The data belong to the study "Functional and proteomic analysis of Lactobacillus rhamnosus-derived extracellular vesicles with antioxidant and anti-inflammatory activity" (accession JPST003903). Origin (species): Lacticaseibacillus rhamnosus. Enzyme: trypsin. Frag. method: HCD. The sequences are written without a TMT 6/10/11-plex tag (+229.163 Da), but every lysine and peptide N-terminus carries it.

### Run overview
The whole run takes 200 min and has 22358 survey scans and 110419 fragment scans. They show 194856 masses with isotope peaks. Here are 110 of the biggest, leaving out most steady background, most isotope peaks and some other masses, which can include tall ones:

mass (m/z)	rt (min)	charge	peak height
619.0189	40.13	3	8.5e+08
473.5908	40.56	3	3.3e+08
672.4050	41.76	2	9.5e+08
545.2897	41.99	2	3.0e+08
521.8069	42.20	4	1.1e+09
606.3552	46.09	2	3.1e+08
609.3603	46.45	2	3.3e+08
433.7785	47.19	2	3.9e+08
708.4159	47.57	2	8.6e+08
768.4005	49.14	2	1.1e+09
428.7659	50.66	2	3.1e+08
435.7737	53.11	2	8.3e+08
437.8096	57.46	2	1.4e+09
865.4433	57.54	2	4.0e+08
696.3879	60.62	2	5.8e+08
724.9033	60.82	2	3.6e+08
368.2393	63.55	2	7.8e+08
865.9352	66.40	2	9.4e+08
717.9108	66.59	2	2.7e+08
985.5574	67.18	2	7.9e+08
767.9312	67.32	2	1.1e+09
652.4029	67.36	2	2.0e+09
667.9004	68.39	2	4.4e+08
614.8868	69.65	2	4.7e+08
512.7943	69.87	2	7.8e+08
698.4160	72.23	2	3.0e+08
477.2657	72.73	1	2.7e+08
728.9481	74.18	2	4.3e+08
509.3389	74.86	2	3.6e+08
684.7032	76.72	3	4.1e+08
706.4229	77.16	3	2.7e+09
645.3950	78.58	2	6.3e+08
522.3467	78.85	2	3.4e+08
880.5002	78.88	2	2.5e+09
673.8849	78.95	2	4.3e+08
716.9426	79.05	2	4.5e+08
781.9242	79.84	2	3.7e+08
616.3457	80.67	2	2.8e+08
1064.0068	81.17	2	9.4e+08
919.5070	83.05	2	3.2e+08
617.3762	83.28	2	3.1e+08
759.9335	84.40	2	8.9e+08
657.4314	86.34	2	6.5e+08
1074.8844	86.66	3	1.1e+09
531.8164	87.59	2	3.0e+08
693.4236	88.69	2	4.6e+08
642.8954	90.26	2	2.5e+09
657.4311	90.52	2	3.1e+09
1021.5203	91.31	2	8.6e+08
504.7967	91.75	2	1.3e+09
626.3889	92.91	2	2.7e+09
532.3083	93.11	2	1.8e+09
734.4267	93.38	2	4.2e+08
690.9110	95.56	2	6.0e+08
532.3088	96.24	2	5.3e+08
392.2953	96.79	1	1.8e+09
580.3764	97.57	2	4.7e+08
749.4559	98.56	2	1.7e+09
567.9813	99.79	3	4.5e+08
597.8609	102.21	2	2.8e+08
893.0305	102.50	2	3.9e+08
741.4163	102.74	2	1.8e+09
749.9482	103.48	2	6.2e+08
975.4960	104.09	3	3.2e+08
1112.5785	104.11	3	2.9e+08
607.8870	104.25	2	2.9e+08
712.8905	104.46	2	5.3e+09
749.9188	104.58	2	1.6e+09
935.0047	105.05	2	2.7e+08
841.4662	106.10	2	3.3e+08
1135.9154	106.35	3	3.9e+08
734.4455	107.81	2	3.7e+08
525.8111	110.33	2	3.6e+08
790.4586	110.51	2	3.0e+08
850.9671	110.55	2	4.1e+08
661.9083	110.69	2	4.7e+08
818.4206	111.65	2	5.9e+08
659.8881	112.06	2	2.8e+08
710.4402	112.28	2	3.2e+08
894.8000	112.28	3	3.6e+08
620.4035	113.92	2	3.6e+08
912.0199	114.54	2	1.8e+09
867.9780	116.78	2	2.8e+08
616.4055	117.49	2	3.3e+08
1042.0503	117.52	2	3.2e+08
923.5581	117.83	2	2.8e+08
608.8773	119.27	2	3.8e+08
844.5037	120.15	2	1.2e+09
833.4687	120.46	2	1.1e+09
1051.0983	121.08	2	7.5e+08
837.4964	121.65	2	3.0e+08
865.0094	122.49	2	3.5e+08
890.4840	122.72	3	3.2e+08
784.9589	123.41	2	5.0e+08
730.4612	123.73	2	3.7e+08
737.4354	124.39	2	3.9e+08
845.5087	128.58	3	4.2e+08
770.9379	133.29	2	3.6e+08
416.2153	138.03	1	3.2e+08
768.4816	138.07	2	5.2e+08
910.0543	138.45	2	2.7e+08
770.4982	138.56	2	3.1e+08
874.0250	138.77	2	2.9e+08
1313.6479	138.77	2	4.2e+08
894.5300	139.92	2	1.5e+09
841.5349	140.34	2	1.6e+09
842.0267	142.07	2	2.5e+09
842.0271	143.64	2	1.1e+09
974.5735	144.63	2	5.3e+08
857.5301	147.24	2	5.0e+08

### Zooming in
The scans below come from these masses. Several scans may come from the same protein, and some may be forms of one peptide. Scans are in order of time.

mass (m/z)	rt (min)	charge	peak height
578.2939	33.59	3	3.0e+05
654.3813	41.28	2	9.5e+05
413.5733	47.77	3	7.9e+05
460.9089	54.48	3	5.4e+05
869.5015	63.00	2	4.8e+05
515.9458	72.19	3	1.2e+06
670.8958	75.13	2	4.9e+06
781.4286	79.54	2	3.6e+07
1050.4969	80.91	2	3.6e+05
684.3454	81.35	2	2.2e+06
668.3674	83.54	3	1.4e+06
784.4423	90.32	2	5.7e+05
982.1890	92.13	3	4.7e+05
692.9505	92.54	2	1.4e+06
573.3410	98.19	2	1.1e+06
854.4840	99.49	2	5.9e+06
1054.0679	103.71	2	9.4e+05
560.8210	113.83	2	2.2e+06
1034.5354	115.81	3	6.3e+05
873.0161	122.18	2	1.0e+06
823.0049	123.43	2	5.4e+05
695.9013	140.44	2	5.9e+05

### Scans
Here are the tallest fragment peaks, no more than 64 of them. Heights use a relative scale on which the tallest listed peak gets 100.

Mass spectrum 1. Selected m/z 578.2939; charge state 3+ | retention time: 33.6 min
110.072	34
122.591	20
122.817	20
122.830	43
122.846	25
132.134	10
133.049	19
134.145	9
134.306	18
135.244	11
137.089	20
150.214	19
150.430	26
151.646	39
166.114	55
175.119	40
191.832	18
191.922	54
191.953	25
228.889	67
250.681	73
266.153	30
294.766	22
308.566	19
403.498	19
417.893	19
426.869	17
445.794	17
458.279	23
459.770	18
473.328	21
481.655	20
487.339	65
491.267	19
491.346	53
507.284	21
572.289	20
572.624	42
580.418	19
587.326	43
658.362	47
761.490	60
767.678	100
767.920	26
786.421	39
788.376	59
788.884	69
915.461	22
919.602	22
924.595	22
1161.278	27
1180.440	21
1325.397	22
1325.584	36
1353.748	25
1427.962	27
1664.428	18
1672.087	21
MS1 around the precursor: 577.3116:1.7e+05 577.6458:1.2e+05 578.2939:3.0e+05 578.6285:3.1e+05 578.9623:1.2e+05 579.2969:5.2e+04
Assigned peaks: y1 +R = 175.119, y2++ +R = 166.114, y4++ +AE = 266.153, b2 +VE = 458.279, b3 +E = 587.326, b4 +A = 658.362, b5 +Q = 786.421, b6 +E = 915.461, prec-H2O+++ = 572.289, prec-NH3+++ = 572.624
Top hit: VEEAQEASEAERR
Chance of being right: 0.99
Source protein: histidine kinase (BWR10_13775, A0AAC9LZ60)

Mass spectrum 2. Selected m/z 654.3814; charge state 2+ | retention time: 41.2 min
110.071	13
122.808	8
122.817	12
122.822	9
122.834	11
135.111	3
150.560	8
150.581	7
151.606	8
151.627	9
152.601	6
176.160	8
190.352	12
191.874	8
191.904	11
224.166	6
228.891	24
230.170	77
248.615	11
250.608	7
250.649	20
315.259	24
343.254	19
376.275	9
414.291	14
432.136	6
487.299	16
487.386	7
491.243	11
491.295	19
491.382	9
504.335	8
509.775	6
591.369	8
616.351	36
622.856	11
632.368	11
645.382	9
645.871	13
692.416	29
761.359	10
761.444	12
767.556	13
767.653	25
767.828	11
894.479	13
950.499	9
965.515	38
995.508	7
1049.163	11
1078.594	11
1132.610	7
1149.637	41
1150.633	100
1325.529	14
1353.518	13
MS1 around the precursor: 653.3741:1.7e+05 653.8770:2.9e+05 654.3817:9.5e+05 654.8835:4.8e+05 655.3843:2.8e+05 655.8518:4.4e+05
Assigned peaks: y1 +K = 376.275, y2 +Q = 504.335, y3 +S = 591.369, y4 +T = 692.416, y6 +SD = 894.479, y7 +A = 965.515, b1 +I = 343.254, b2 +A = 414.291, b4 +SD = 616.351, a1 = 315.259, prec-H2O++ = 645.382, prec-NH3++ = 645.871, whole tag = 230.170
Top hit: IASDTSQK
Chance of being right: 0.99
Source protein: Mannitol dehydrogenase family protein (CYJ91_06145, A0AAP8J1T8)

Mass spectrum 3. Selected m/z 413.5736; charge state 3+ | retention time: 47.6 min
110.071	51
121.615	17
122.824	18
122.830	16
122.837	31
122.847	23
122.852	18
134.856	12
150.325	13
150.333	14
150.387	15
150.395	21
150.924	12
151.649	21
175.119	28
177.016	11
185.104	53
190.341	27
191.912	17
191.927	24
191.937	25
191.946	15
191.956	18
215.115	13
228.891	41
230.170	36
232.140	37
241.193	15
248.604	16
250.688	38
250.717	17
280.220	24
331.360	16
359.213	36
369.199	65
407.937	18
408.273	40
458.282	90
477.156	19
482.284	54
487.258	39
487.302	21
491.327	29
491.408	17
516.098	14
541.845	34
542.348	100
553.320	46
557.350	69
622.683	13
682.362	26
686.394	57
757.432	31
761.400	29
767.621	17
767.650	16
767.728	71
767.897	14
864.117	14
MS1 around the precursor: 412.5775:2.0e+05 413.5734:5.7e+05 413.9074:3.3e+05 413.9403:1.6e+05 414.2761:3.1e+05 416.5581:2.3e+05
Assigned peaks: y1 +R = 175.119, y2 +G = 232.140, y3 +H = 369.199, y3++ = 185.104, y4 +L = 482.284, y5 +A = 553.320, y6 +E = 682.362, b1 +E = 359.213, b2 +V = 458.282, b3 +V = 557.350, b4 +E = 686.394, b5 +A = 757.432, y2-NH3 = 215.115, immonium H = 110.071, whole tag = 230.170
Top hit: EVVEALHGR
Chance of being right: 0.99
Source protein: histidine kinase (BWR10_13775, A0AAC9LZ60)

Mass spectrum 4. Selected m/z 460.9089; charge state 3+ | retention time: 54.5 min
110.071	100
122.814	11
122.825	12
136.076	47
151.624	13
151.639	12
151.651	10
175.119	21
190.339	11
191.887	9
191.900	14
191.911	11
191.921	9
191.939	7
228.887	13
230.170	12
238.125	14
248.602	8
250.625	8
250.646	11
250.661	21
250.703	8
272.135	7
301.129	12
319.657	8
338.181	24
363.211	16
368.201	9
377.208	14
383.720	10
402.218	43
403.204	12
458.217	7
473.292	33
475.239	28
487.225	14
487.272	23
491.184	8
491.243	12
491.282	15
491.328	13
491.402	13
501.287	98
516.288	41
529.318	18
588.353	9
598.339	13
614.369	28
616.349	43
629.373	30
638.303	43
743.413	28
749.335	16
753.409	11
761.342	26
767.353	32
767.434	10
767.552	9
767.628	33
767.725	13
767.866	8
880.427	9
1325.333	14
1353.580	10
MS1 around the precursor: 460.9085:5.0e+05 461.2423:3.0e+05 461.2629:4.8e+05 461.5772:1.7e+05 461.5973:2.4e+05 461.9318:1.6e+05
Assigned peaks: y1 +R = 175.119, y2 +Y = 338.181, y3 +H = 475.239, y3++ = 238.125, y4 +Y = 638.303, y4++ = 319.657, y5 +E = 767.353, y6 +I = 880.427, b2 +DG = 402.218, b3 +V = 501.287, b4 +I = 614.369, b5 +E = 743.413, y3-NH3 = 458.217, y5-H2O = 749.335, a3 = 473.292, int YH = 301.129, immonium H = 110.071, immonium Y = 136.076, whole tag = 230.170
Top hit: DGVIEYHYR
Chance of being right: 0.99
Source protein: Uncharacterized protein (BWR10_08635, A0A0J6XDZ9)

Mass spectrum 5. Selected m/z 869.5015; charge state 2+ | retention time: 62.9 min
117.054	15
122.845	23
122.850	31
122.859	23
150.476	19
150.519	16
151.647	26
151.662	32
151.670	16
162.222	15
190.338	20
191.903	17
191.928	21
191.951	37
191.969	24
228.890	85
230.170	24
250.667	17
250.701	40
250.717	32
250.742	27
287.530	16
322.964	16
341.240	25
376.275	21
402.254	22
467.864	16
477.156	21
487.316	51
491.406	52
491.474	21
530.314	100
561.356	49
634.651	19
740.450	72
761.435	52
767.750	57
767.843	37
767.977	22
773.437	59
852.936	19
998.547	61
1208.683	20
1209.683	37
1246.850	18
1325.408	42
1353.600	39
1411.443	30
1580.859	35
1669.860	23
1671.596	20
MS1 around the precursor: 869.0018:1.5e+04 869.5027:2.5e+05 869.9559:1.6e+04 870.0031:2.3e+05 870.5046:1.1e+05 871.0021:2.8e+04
Assigned peaks: y1 +K = 376.275, y3 +GQ = 561.356, y5 +PD = 773.437, y7 +PQ = 998.547, y9 +PL = 1208.683, b2 +TA = 402.254, b3 +Q = 530.314, b5 +PL = 740.450, whole tag = 230.170
Top hit: TAQPLPQPDGQK
Chance of being right: 0.85
Source protein: histidine kinase (BWR10_13775, A0AAC9LZ60)

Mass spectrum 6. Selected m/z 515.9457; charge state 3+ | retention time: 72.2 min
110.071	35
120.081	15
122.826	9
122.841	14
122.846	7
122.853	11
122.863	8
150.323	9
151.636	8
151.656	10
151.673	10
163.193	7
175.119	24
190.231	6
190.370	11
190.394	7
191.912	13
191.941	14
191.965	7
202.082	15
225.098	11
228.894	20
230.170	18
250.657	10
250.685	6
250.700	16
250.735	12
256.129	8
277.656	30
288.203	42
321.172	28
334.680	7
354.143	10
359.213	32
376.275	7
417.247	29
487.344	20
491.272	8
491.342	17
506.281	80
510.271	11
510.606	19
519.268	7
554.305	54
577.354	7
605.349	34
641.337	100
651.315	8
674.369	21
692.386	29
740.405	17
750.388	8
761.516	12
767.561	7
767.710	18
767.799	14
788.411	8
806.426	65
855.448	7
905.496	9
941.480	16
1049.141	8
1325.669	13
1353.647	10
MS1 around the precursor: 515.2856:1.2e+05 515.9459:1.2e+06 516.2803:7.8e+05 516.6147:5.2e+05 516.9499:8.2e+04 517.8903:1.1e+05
Assigned peaks: y1 +R = 175.119, y2 +L = 288.203, y3 +E = 417.247, y4 +H = 554.305, y4++ = 277.656, y5 +S = 641.337, y5++ = 321.172, y6 +V = 740.405, y8 +SN = 941.480, b1 +E = 359.213, b2 +F = 506.281, b3 +V = 605.349, b4 +S = 692.386, b5 +N = 806.426, b6 +V = 905.496, b4-H2O = 674.369, b5-H2O = 788.411, a3 = 577.354, prec-NH3+++ = 510.271, int SN = 202.082, int SH = 225.098, int SHE = 354.143, immonium H = 110.071, immonium F = 120.081, whole tag = 230.170, prec-NH3+++ 13C = 510.606
Top hit: EFVSNVSHELR
Chance of being right: 0.99
Source protein: histidine kinase (BWR10_13775, A0AAC9LZ60)

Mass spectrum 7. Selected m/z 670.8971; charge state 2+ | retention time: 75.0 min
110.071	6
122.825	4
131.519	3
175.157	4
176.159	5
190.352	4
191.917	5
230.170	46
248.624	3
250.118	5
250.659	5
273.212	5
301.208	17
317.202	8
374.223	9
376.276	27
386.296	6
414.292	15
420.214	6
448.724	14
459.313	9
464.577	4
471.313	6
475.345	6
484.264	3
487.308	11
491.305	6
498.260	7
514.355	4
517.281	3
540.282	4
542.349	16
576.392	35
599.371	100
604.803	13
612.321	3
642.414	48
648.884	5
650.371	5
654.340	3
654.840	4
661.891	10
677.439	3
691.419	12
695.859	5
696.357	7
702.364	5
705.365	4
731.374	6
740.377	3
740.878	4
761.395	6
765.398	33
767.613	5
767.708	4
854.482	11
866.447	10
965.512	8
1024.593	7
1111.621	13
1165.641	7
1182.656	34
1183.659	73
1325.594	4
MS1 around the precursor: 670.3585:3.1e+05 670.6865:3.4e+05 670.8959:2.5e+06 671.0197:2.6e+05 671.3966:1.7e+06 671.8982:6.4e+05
Assigned peaks: y1 +K = 376.276, y2 +V = 475.345, y3 +T = 576.392, y4 +D = 691.419, y5 +Y = 854.482, y7 +GL = 1024.593, b1 +S = 317.202, b2 +G = 374.223, b3 +L = 487.308, b4 +Y = 650.371, b5 +D = 765.398, b6 +T = 866.447, b7 +V = 965.512, a3 = 459.313, prec-H2O++ = 661.891, whole tag = 230.170
Top hit: SGLYDTVK
Chance of being right: 0.99
Source protein: NADH-dependent alcohol dehydrogenase (CYJ91_08235, A0AAP8J140)

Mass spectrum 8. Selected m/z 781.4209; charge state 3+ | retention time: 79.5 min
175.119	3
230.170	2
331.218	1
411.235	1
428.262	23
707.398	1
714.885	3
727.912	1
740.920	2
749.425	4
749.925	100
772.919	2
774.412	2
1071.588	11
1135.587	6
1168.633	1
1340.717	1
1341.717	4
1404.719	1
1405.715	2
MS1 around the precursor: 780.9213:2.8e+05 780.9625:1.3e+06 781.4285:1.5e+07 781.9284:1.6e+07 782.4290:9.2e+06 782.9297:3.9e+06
Assigned peaks: y1 +R = 175.119, b1 +T = 331.218, whole tag = 230.170
Top hit: TQDYVALM[Oxidation]DELKTGQR
Chance of being right: 0.55
Source protein: Uncharacterized protein (BWR10_08635, A0A0J6XDZ9), if the peptide is right

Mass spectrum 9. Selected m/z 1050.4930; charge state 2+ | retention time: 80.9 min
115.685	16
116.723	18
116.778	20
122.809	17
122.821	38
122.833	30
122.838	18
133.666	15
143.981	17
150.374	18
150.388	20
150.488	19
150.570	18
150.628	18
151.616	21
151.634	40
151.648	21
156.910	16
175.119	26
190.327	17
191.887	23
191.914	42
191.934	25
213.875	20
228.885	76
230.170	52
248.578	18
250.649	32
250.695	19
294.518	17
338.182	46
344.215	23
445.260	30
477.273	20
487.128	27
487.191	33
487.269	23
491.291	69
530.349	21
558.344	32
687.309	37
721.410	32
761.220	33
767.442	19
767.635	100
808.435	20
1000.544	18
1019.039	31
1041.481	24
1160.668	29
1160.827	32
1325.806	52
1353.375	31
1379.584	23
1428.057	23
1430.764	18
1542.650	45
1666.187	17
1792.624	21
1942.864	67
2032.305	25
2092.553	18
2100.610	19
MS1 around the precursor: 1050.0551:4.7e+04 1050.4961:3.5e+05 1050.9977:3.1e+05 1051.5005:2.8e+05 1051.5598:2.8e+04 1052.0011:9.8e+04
Assigned peaks: y1 +R = 175.119, y2 +Y = 338.182, y5 +GYE = 687.309, y11 = 1379.584, y12 +Y = 1542.650, b1 +N = 344.215, b2 +T = 445.260, b3 +L = 558.344, b4 +Y = 721.410, b5 +S = 808.435, a3 = 530.349, whole tag = 230.170
Top hit: NTLYSGQQYEGYEYR
Chance of being right: 0.99
Source protein: histidine kinase (BWR10_13775, A0AAC9LZ60)

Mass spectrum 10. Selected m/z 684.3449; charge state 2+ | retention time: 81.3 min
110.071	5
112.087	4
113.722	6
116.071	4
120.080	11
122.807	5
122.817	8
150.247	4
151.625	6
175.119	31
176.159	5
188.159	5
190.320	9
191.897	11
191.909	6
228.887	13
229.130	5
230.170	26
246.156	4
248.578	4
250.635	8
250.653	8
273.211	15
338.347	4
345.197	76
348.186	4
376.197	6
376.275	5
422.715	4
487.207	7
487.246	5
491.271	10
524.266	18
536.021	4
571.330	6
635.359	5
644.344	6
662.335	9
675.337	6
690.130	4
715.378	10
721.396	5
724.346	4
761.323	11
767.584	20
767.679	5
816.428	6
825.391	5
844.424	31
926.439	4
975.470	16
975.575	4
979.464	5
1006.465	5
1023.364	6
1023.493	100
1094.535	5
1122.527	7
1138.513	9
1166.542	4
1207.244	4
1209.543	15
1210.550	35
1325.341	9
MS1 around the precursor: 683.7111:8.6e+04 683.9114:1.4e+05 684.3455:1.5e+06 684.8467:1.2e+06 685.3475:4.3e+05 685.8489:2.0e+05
Assigned peaks: y1 +R = 175.119, y2 +A = 246.156, y4 +MF = 524.266, y6 +AE = 724.346, y7 +T = 825.391, y8 +T = 926.439, y9 +P = 1023.493, b1 +D = 345.197, b4 +PTT = 644.344, b5 +A = 715.378, b6 +E = 844.424, b7 +M = 975.470, b8 +F = 1122.527, y2-NH3 = 229.130, y3-NH3 = 376.197, y9-NH3 = 1006.465, a6 = 816.428, a8 = 1094.535, prec-H2O++ = 675.337, immonium R-NH3 = 112.087, immonium F = 120.080, whole tag = 230.170
Top hit: DPTTAEMFAR
Chance of being right: 0.99
Source protein: NADH-dependent alcohol dehydrogenase (CYJ91_08235, A0AAP8J140)

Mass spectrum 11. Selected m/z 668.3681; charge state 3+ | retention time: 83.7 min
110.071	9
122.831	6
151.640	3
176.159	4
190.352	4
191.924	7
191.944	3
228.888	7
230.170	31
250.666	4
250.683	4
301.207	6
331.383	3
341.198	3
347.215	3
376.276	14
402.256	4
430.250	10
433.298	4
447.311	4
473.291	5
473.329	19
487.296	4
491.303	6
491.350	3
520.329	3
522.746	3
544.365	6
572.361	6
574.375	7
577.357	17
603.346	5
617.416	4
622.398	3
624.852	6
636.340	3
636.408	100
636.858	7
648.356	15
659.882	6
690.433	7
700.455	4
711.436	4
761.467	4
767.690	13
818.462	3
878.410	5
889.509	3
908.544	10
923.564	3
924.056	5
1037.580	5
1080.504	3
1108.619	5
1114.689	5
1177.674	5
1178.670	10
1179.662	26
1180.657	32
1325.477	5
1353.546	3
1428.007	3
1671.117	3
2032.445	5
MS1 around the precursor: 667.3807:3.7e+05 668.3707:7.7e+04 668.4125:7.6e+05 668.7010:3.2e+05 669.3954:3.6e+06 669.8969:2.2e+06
Assigned peaks: y1 +K = 376.276, y2 +P = 473.329, y3 +T = 574.375, y4 +H = 711.436, b1 +A = 301.207, b2 +E = 430.250, b6 = 878.410, b8 +TT = 1080.504, y4-H2O++ = 347.215, a2 = 402.256, immonium H = 110.071, whole tag = 230.170
Top hit: AEGFEDTTIVHTPK
Chance of being right: 0.99
Source protein: Mannitol dehydrogenase family protein (CYJ91_06145, A0AAP8J1T8)

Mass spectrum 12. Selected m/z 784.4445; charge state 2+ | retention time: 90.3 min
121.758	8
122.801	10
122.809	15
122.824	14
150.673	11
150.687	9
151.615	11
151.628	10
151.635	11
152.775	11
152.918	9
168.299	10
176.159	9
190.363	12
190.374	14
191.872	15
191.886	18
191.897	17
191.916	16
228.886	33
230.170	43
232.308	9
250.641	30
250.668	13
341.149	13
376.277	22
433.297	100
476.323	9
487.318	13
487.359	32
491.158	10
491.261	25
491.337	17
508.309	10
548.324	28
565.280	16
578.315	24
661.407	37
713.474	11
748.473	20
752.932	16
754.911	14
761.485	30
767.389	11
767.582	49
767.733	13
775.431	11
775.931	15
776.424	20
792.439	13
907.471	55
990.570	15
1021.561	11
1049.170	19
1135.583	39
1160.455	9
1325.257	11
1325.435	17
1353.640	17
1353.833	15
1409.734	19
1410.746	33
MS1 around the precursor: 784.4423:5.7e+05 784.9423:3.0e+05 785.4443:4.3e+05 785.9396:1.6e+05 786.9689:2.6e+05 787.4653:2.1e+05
Assigned peaks: y1 +K = 376.277, y2 +G = 433.297, y3 +N[Deamidated] = 548.324, y4 +I = 661.407, y7 +LTD = 990.570, b3 +GYQ = 578.315, b5 +LT = 792.439, b6 +D = 907.471, b8 +IN[Deamidated] = 1135.583, prec-H2O++ = 775.431, prec-NH3++ = 775.931, whole tag = 230.170
Top hit: GYQLTDIN[Deamidated]GK
Chance of being right: 0.99
Source protein: Mannitol dehydrogenase family protein (CYJ91_06145, A0AAP8J1T8)

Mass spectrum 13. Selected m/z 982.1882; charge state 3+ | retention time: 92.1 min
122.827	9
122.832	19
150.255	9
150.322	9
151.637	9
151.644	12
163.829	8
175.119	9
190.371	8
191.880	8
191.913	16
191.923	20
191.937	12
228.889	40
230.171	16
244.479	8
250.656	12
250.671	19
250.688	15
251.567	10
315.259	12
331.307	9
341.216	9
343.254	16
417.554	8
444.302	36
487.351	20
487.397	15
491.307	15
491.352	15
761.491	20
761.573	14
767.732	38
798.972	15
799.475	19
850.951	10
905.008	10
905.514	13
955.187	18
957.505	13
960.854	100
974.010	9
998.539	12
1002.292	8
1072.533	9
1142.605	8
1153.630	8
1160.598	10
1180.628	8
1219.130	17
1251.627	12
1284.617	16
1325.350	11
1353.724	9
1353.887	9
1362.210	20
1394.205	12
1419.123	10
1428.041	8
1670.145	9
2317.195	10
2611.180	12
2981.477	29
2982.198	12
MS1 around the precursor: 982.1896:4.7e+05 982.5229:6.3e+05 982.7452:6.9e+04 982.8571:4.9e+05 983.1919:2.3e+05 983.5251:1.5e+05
Assigned peaks: y1 +R = 175.119, y17++ = 974.010, b1 +L = 343.254, b2 +T = 444.302, b8 = 998.539, b12++ = 798.972, b14++ +PD = 905.008, y10-CH4SO = 957.505, y11-CH4SO = 1072.533, y13-CH4SO = 1284.617, a1 = 315.259, prec-CH4SO+++ = 960.854, whole tag = 230.171, b12++ 13C = 799.475, b14++ 13C = 905.514
Top hit: LTPAAEADIAGKPDDATTNM[Oxidation]GAIAR
Chance of being right: 0.80
Source protein: Mannitol dehydrogenase family protein (CYJ91_06145, A0AAP8J1T8), if the peptide is right

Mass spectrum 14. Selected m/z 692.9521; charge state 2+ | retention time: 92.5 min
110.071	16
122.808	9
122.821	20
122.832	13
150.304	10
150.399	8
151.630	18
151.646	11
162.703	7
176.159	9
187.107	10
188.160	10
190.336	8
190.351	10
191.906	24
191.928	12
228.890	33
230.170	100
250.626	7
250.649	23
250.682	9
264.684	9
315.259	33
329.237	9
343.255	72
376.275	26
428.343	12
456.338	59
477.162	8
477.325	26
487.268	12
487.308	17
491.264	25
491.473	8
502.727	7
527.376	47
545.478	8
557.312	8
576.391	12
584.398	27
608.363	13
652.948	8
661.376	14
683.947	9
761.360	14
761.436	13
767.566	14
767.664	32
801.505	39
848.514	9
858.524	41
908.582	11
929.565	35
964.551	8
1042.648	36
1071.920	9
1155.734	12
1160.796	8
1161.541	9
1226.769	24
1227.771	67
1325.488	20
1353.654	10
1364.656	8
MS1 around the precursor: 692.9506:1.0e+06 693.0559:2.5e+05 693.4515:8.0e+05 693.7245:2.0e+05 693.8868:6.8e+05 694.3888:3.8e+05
Assigned peaks: y1 +K = 376.275, y2 +T = 477.325, y3 +V = 576.391, y6 +PGA = 801.505, y7 +G = 858.524, y8 +A = 929.565, y9 +I = 1042.648, b1 +L = 343.255, b2 +I = 456.338, b3 +A = 527.376, b4 +G = 584.398, b8 = 908.582, a1 = 315.259, a2 = 428.343, prec-H2O++ = 683.947, whole tag = 230.170
Top hit: LIAGPGAVTK
Chance of being right: 0.99
Source protein: Mannitol dehydrogenase family protein (CYJ91_06145, A0AAP8J1T8)

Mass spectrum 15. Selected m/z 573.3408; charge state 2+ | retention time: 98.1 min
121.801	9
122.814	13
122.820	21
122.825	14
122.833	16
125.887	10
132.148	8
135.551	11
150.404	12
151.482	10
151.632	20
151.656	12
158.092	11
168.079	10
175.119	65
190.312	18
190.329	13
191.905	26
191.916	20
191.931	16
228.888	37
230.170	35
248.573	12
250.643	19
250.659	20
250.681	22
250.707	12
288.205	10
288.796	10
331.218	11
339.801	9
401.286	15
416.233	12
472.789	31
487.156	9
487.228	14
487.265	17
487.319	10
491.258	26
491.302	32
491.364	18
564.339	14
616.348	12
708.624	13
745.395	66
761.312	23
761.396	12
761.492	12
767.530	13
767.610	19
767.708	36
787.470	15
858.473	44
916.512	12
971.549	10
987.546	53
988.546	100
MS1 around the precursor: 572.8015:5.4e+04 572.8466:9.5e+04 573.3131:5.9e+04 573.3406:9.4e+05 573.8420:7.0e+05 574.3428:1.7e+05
Assigned peaks: y1 +R = 175.119, y2 +I = 288.205, y3 +L = 401.286, y7 = 787.470, b2 +EG = 416.233, b4 +LS = 616.348, b5 +E = 745.395, b6 +L = 858.473, b7 +I = 971.549, y1-NH3 = 158.092, a1 = 331.218, prec-H2O++ = 564.339, whole tag = 230.170
Top hit: EGLSELIR
Chance of being right: 0.98
Source protein: ABC transporter permease (BWR10_05605, A0AAP8J1Q6)

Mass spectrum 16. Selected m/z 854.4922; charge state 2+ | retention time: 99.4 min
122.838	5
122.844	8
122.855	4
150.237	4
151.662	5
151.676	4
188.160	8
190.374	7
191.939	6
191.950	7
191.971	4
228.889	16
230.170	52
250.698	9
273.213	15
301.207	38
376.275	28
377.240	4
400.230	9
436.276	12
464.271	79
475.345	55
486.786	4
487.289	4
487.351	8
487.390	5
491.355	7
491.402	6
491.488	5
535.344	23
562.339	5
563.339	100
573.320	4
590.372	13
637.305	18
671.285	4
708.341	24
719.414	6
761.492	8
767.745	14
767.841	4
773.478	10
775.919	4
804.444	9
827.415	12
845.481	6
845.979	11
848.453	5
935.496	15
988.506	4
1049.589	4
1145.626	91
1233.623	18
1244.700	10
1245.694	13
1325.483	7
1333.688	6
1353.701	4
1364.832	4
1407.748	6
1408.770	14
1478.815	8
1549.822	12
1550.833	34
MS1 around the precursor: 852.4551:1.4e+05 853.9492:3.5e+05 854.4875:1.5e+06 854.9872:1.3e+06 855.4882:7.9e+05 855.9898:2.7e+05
Assigned peaks: y1 +K = 376.275, y2 +V = 475.345, y3 +D = 590.372, y4 +E = 719.414, y5 +E = 848.453, y6 +S = 935.496, y8 +PL = 1145.626, y8++ = 573.320, y9 +V = 1244.700, y10 +Y = 1407.748, b1 +A = 301.207, b2 +Y = 464.271, b3 +V = 563.339, b5 +PL = 773.478, b9 = 1233.623, a1 = 273.213, a2 = 436.276, a3 = 535.344, prec-H2O++ = 845.481, int PLSEED = 671.285, whole tag = 230.170, prec-H2O++ 13C = 845.979, y9 13C = 1245.694
Top hit: AYVPLSEEDVK
Chance of being right: 0.90
Source protein: NADH-dependent alcohol dehydrogenase (CYJ91_08235, A0AAP8J140)

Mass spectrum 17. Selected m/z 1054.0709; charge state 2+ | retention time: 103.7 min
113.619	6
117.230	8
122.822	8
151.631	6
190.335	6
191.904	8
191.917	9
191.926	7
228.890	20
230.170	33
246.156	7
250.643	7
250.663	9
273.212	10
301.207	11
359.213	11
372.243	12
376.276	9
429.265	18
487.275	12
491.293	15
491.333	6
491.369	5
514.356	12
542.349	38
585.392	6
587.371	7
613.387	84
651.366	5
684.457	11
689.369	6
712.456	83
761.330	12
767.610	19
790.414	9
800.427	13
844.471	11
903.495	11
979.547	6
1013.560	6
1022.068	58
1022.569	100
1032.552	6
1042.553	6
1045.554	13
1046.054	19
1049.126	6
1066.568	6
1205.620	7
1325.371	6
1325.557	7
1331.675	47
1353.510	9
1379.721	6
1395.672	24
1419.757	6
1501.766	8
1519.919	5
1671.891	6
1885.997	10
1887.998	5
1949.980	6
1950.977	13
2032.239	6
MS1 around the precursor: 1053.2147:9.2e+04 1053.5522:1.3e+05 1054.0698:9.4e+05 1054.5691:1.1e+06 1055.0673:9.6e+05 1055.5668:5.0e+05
Assigned peaks: y1 +K = 376.276, y3 +QM[Oxidation] = 651.366, y9 = 1395.672, b1 +A = 301.207, b2 +A = 372.243, b3 +G = 429.265, b4 +I = 542.349, b5 +A = 613.387, b6 +V = 712.456, y3-CH4SO = 587.371, y5-CH4SO = 844.471, y9-CH4SO = 1331.675, y13-CH4SO = 1671.891, a1 = 273.212, a4 = 514.356, a5 = 585.392, a6 = 684.457, prec-CH4SO++ = 1022.068, prec-NH3++ = 1045.554, whole tag = 230.170, prec-CH4SO++ 13C = 1022.569, prec-NH3++ 13C = 1046.054
Top hit: AAGIAVPQFDQEQM[Oxidation]K
Chance of being right: 0.99
Source protein: Mannitol dehydrogenase family protein (CYJ91_06145, A0AAP8J1T8)

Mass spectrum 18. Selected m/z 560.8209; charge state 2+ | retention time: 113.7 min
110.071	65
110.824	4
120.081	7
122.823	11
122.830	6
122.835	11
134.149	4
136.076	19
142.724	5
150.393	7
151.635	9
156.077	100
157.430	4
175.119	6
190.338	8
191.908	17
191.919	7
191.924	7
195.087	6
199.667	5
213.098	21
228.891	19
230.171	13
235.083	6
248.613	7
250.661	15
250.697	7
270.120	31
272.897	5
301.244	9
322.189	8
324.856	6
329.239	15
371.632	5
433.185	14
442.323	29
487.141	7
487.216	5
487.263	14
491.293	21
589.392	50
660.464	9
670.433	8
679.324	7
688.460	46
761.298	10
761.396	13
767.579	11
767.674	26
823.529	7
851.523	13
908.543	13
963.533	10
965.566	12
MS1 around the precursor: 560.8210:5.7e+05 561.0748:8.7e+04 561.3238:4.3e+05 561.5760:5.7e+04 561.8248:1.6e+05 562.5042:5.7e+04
Assigned peaks: y1 +H = 156.077, y2 +G = 213.098, y3 +G = 270.120, y4 +Y = 433.185, y6 +FV = 679.324, b1 +V = 329.239, b2 +L = 442.323, b3 +F = 589.392, b4 +V = 688.460, b5 +Y = 851.523, b6 +G = 908.543, b7 +G = 965.566, y2-H2O = 195.087, a1 = 301.244, a4 = 660.464, a5 = 823.529, immonium H = 110.071, immonium F = 120.081, immonium Y = 136.076, whole tag = 230.171
Top hit: VLFVYGGH
Chance of being right: 0.99
Source protein: NADH-dependent alcohol dehydrogenase (CYJ91_08235, A0AAP8J140)

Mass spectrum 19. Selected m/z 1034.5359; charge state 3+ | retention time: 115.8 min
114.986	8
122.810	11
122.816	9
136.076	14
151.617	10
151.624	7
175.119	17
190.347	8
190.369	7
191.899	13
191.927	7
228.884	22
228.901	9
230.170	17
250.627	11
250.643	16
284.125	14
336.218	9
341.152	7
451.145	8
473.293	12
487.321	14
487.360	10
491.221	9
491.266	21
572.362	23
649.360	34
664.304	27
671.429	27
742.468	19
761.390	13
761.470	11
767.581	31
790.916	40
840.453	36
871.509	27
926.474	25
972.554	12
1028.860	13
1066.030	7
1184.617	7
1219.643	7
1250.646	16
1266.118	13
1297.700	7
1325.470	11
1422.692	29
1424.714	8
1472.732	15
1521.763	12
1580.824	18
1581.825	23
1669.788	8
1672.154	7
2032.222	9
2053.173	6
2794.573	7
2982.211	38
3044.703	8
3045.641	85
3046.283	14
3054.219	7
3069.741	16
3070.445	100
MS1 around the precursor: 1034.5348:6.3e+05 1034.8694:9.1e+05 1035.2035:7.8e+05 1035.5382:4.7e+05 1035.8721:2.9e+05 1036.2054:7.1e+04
Assigned peaks: y1 +R = 175.119, y5 = 664.304, y7 +YK = 1184.617, y8 +I = 1297.700, y8++ = 649.360, y11 +PAD = 1580.824, y11++ = 790.916, y12++ +V = 840.453, y14++ +GD = 926.474, b3 +SGV = 473.293, b4 +V = 572.362, b5 +V = 671.429, b6 +A = 742.468, b7 +E = 871.509, b8 +T = 972.554, b10 +YD = 1250.646, b12 +GD = 1422.692, b13 +V = 1521.763, b19++ = 1219.643, prec-NH3+++ = 1028.860, int PAD = 284.125, int YDGD = 451.145, immonium Y = 136.076, whole tag = 230.170, y11 13C = 1581.825
Top hit: SGVVVAETYDGDVPADIYKPYNDR
Chance of being right: 0.99
Source protein: Mannitol dehydrogenase family protein (CYJ91_06145, A0AAP8J1T8)

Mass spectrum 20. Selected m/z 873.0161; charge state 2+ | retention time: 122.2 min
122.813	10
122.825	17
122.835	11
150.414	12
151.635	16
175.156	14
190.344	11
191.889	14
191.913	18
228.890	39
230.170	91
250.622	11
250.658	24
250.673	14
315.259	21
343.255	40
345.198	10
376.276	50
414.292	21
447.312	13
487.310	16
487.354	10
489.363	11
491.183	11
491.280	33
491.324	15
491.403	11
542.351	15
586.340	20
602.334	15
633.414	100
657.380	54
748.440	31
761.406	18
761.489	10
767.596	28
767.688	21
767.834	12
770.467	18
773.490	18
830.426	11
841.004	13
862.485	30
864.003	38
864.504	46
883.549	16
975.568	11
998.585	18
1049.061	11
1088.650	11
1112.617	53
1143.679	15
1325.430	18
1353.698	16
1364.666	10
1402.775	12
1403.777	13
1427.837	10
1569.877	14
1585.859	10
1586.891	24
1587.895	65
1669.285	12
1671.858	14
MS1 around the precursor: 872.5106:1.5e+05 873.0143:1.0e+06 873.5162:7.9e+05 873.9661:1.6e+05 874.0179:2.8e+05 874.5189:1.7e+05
Assigned peaks: y1 +K = 376.276, y2 +L = 489.363, y4 +GS = 633.414, y5 +N[Deamidated] = 748.440, y6 +N = 862.485, y7 +L = 975.568, y8 +L = 1088.650, y11 +AQD = 1402.775, b1 +I = 343.255, b2 +A = 414.292, b3 +Q = 542.351, b4 +D = 657.380, b5 +L = 770.467, b6 +L = 883.549, b8 +NN[Deamidated] = 1112.617, a1 = 315.259, prec-H2O++ = 864.003, prec-NH3++ = 864.504, whole tag = 230.170, y11 13C = 1403.777
Top hit: IAQDLLNN[Deamidated]GSLK
Chance of being right: 0.99
Source protein: Mannitol dehydrogenase family protein (CYJ91_06145, A0AAP8J1T8)

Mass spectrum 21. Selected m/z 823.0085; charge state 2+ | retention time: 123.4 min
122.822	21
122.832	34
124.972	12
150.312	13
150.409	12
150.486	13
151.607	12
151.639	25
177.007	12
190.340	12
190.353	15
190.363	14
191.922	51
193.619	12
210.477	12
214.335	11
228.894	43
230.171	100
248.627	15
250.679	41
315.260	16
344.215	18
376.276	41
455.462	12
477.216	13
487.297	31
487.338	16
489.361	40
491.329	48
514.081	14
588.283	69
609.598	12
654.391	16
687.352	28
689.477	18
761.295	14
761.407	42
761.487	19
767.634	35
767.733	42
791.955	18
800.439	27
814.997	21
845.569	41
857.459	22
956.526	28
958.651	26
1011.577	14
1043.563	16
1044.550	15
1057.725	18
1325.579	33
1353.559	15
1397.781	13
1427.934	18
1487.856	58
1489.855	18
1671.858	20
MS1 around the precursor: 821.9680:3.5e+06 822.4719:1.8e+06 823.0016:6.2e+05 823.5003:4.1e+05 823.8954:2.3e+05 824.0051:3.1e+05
Assigned peaks: y1 +K = 376.276, y2 +L = 489.361, y4 +SI = 689.477, y6 +GV = 845.569, y7 +I = 958.651, y8 +V = 1057.725, b1 +N = 344.215, b3 +ED = 588.283, b4 +V = 687.352, b5 +I = 800.439, b6 +G = 857.459, b7 +V = 956.526, b8 +S = 1043.563, whole tag = 230.171
Top hit: NEDVIGVSILK
Chance of being right: 0.90
Source protein: histidine kinase (BWR10_13775, A0AAC9LZ60)

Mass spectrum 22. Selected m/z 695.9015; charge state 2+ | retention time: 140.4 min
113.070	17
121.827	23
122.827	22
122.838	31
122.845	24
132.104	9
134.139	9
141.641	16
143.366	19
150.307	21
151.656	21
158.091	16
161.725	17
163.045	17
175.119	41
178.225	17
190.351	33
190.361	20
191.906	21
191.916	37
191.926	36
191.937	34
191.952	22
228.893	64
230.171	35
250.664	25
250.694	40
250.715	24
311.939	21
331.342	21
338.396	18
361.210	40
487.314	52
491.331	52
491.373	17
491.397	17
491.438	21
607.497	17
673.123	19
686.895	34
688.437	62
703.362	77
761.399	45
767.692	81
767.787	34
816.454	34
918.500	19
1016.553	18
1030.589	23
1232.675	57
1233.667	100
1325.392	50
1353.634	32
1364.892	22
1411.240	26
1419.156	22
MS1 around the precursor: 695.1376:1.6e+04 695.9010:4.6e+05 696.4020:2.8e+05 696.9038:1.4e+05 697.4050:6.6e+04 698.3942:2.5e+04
Assigned peaks: y1 +R = 175.119, y6 = 688.437, y9 +IND = 1030.589, b1 +M = 361.210, b4 +IND = 703.362, b5 +L = 816.454, b7 +LS = 1016.553, y1-NH3 = 158.091, prec-H2O++ = 686.895, whole tag = 230.171
Top hit: MINDLLSLSR
Chance of being right: 0.98
Source protein: histidine kinase (BWR10_13775, A0AAC9LZ60)

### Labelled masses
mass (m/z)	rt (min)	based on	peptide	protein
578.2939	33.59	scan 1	VEEAQEASEAERR	histidine kinase (A0AAC9LZ60)
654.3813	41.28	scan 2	IASDTSQK	Mannitol dehydrogenase family protein (A0AAP8J1T8)
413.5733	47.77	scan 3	EVVEALHGR	histidine kinase (A0AAC9LZ60)
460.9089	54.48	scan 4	DGVIEYHYR	Uncharacterized protein (A0A0J6XDZ9)
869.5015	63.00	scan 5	TAQPLPQPDGQK	histidine kinase (A0AAC9LZ60)
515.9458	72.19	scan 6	EFVSNVSHELR	histidine kinase (A0AAC9LZ60)
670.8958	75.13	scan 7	SGLYDTVK	NADH-dependent alcohol dehydrogenase (A0AAP8J140)
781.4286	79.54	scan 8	TQDYVALM[Oxidation]DELKTGQR (uncertain)	Uncharacterized protein (A0A0J6XDZ9), if the peptide is right
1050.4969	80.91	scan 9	NTLYSGQQYEGYEYR	histidine kinase (A0AAC9LZ60)
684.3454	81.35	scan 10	DPTTAEMFAR	NADH-dependent alcohol dehydrogenase (A0AAP8J140)
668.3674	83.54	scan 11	AEGFEDTTIVHTPK	Mannitol dehydrogenase family protein (A0AAP8J1T8)
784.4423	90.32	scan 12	GYQLTDIN[Deamidated]GK	Mannitol dehydrogenase family protein (A0AAP8J1T8)
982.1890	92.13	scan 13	LTPAAEADIAGKPDDATTNM[Oxidation]GAIAR (uncertain)	Mannitol dehydrogenase family protein (A0AAP8J1T8), if the peptide is right
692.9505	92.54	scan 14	LIAGPGAVTK	Mannitol dehydrogenase family protein (A0AAP8J1T8)
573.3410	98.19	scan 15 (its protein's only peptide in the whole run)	EGLSELIR	ABC transporter permease (A0AAP8J1Q6) (rests on one peptide)
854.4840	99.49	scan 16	AYVPLSEEDVK	NADH-dependent alcohol dehydrogenase (A0AAP8J140)
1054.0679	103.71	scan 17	AAGIAVPQFDQEQM[Oxidation]K	Mannitol dehydrogenase family protein (A0AAP8J1T8)
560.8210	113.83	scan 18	VLFVYGGH	NADH-dependent alcohol dehydrogenase (A0AAP8J140)
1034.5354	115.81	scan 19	SGVVVAETYDGDVPADIYKPYNDR	Mannitol dehydrogenase family protein (A0AAP8J1T8)
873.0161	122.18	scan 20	IAQDLLNN[Deamidated]GSLK	Mannitol dehydrogenase family protein (A0AAP8J1T8)
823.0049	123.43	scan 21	NEDVIGVSILK	histidine kinase (A0AAC9LZ60)
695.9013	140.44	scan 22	MINDLLSLSR	histidine kinase (A0AAC9LZ60)

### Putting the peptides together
- Scans 1, 3, 5, 6, 9, 21 and 22: 7 peptides of histidine kinase (BWR10_13775, A0AAC9LZ60). These scans cover residues 123-137, 253-265, 302-312, 382-392, 433-442, 484-495 and 596-604 of its 636 residues.
- Scans 2, 11, 12, 14, 17, 19 and 20: 7 peptides of Mannitol dehydrogenase family protein (CYJ91_06145, A0AAP8J1T8). These scans cover residues 17-31, 56-91, 148-157, 265-278, 408-415 and 522-531 of its 544 residues. Scan 13 may belong here too.
- Scans 7, 10, 16 and 18: 4 peptides of NADH-dependent alcohol dehydrogenase (CYJ91_08235, A0AAP8J140). These scans cover residues 34-41, 46-53, 301-310 and 375-385 of its 398 residues.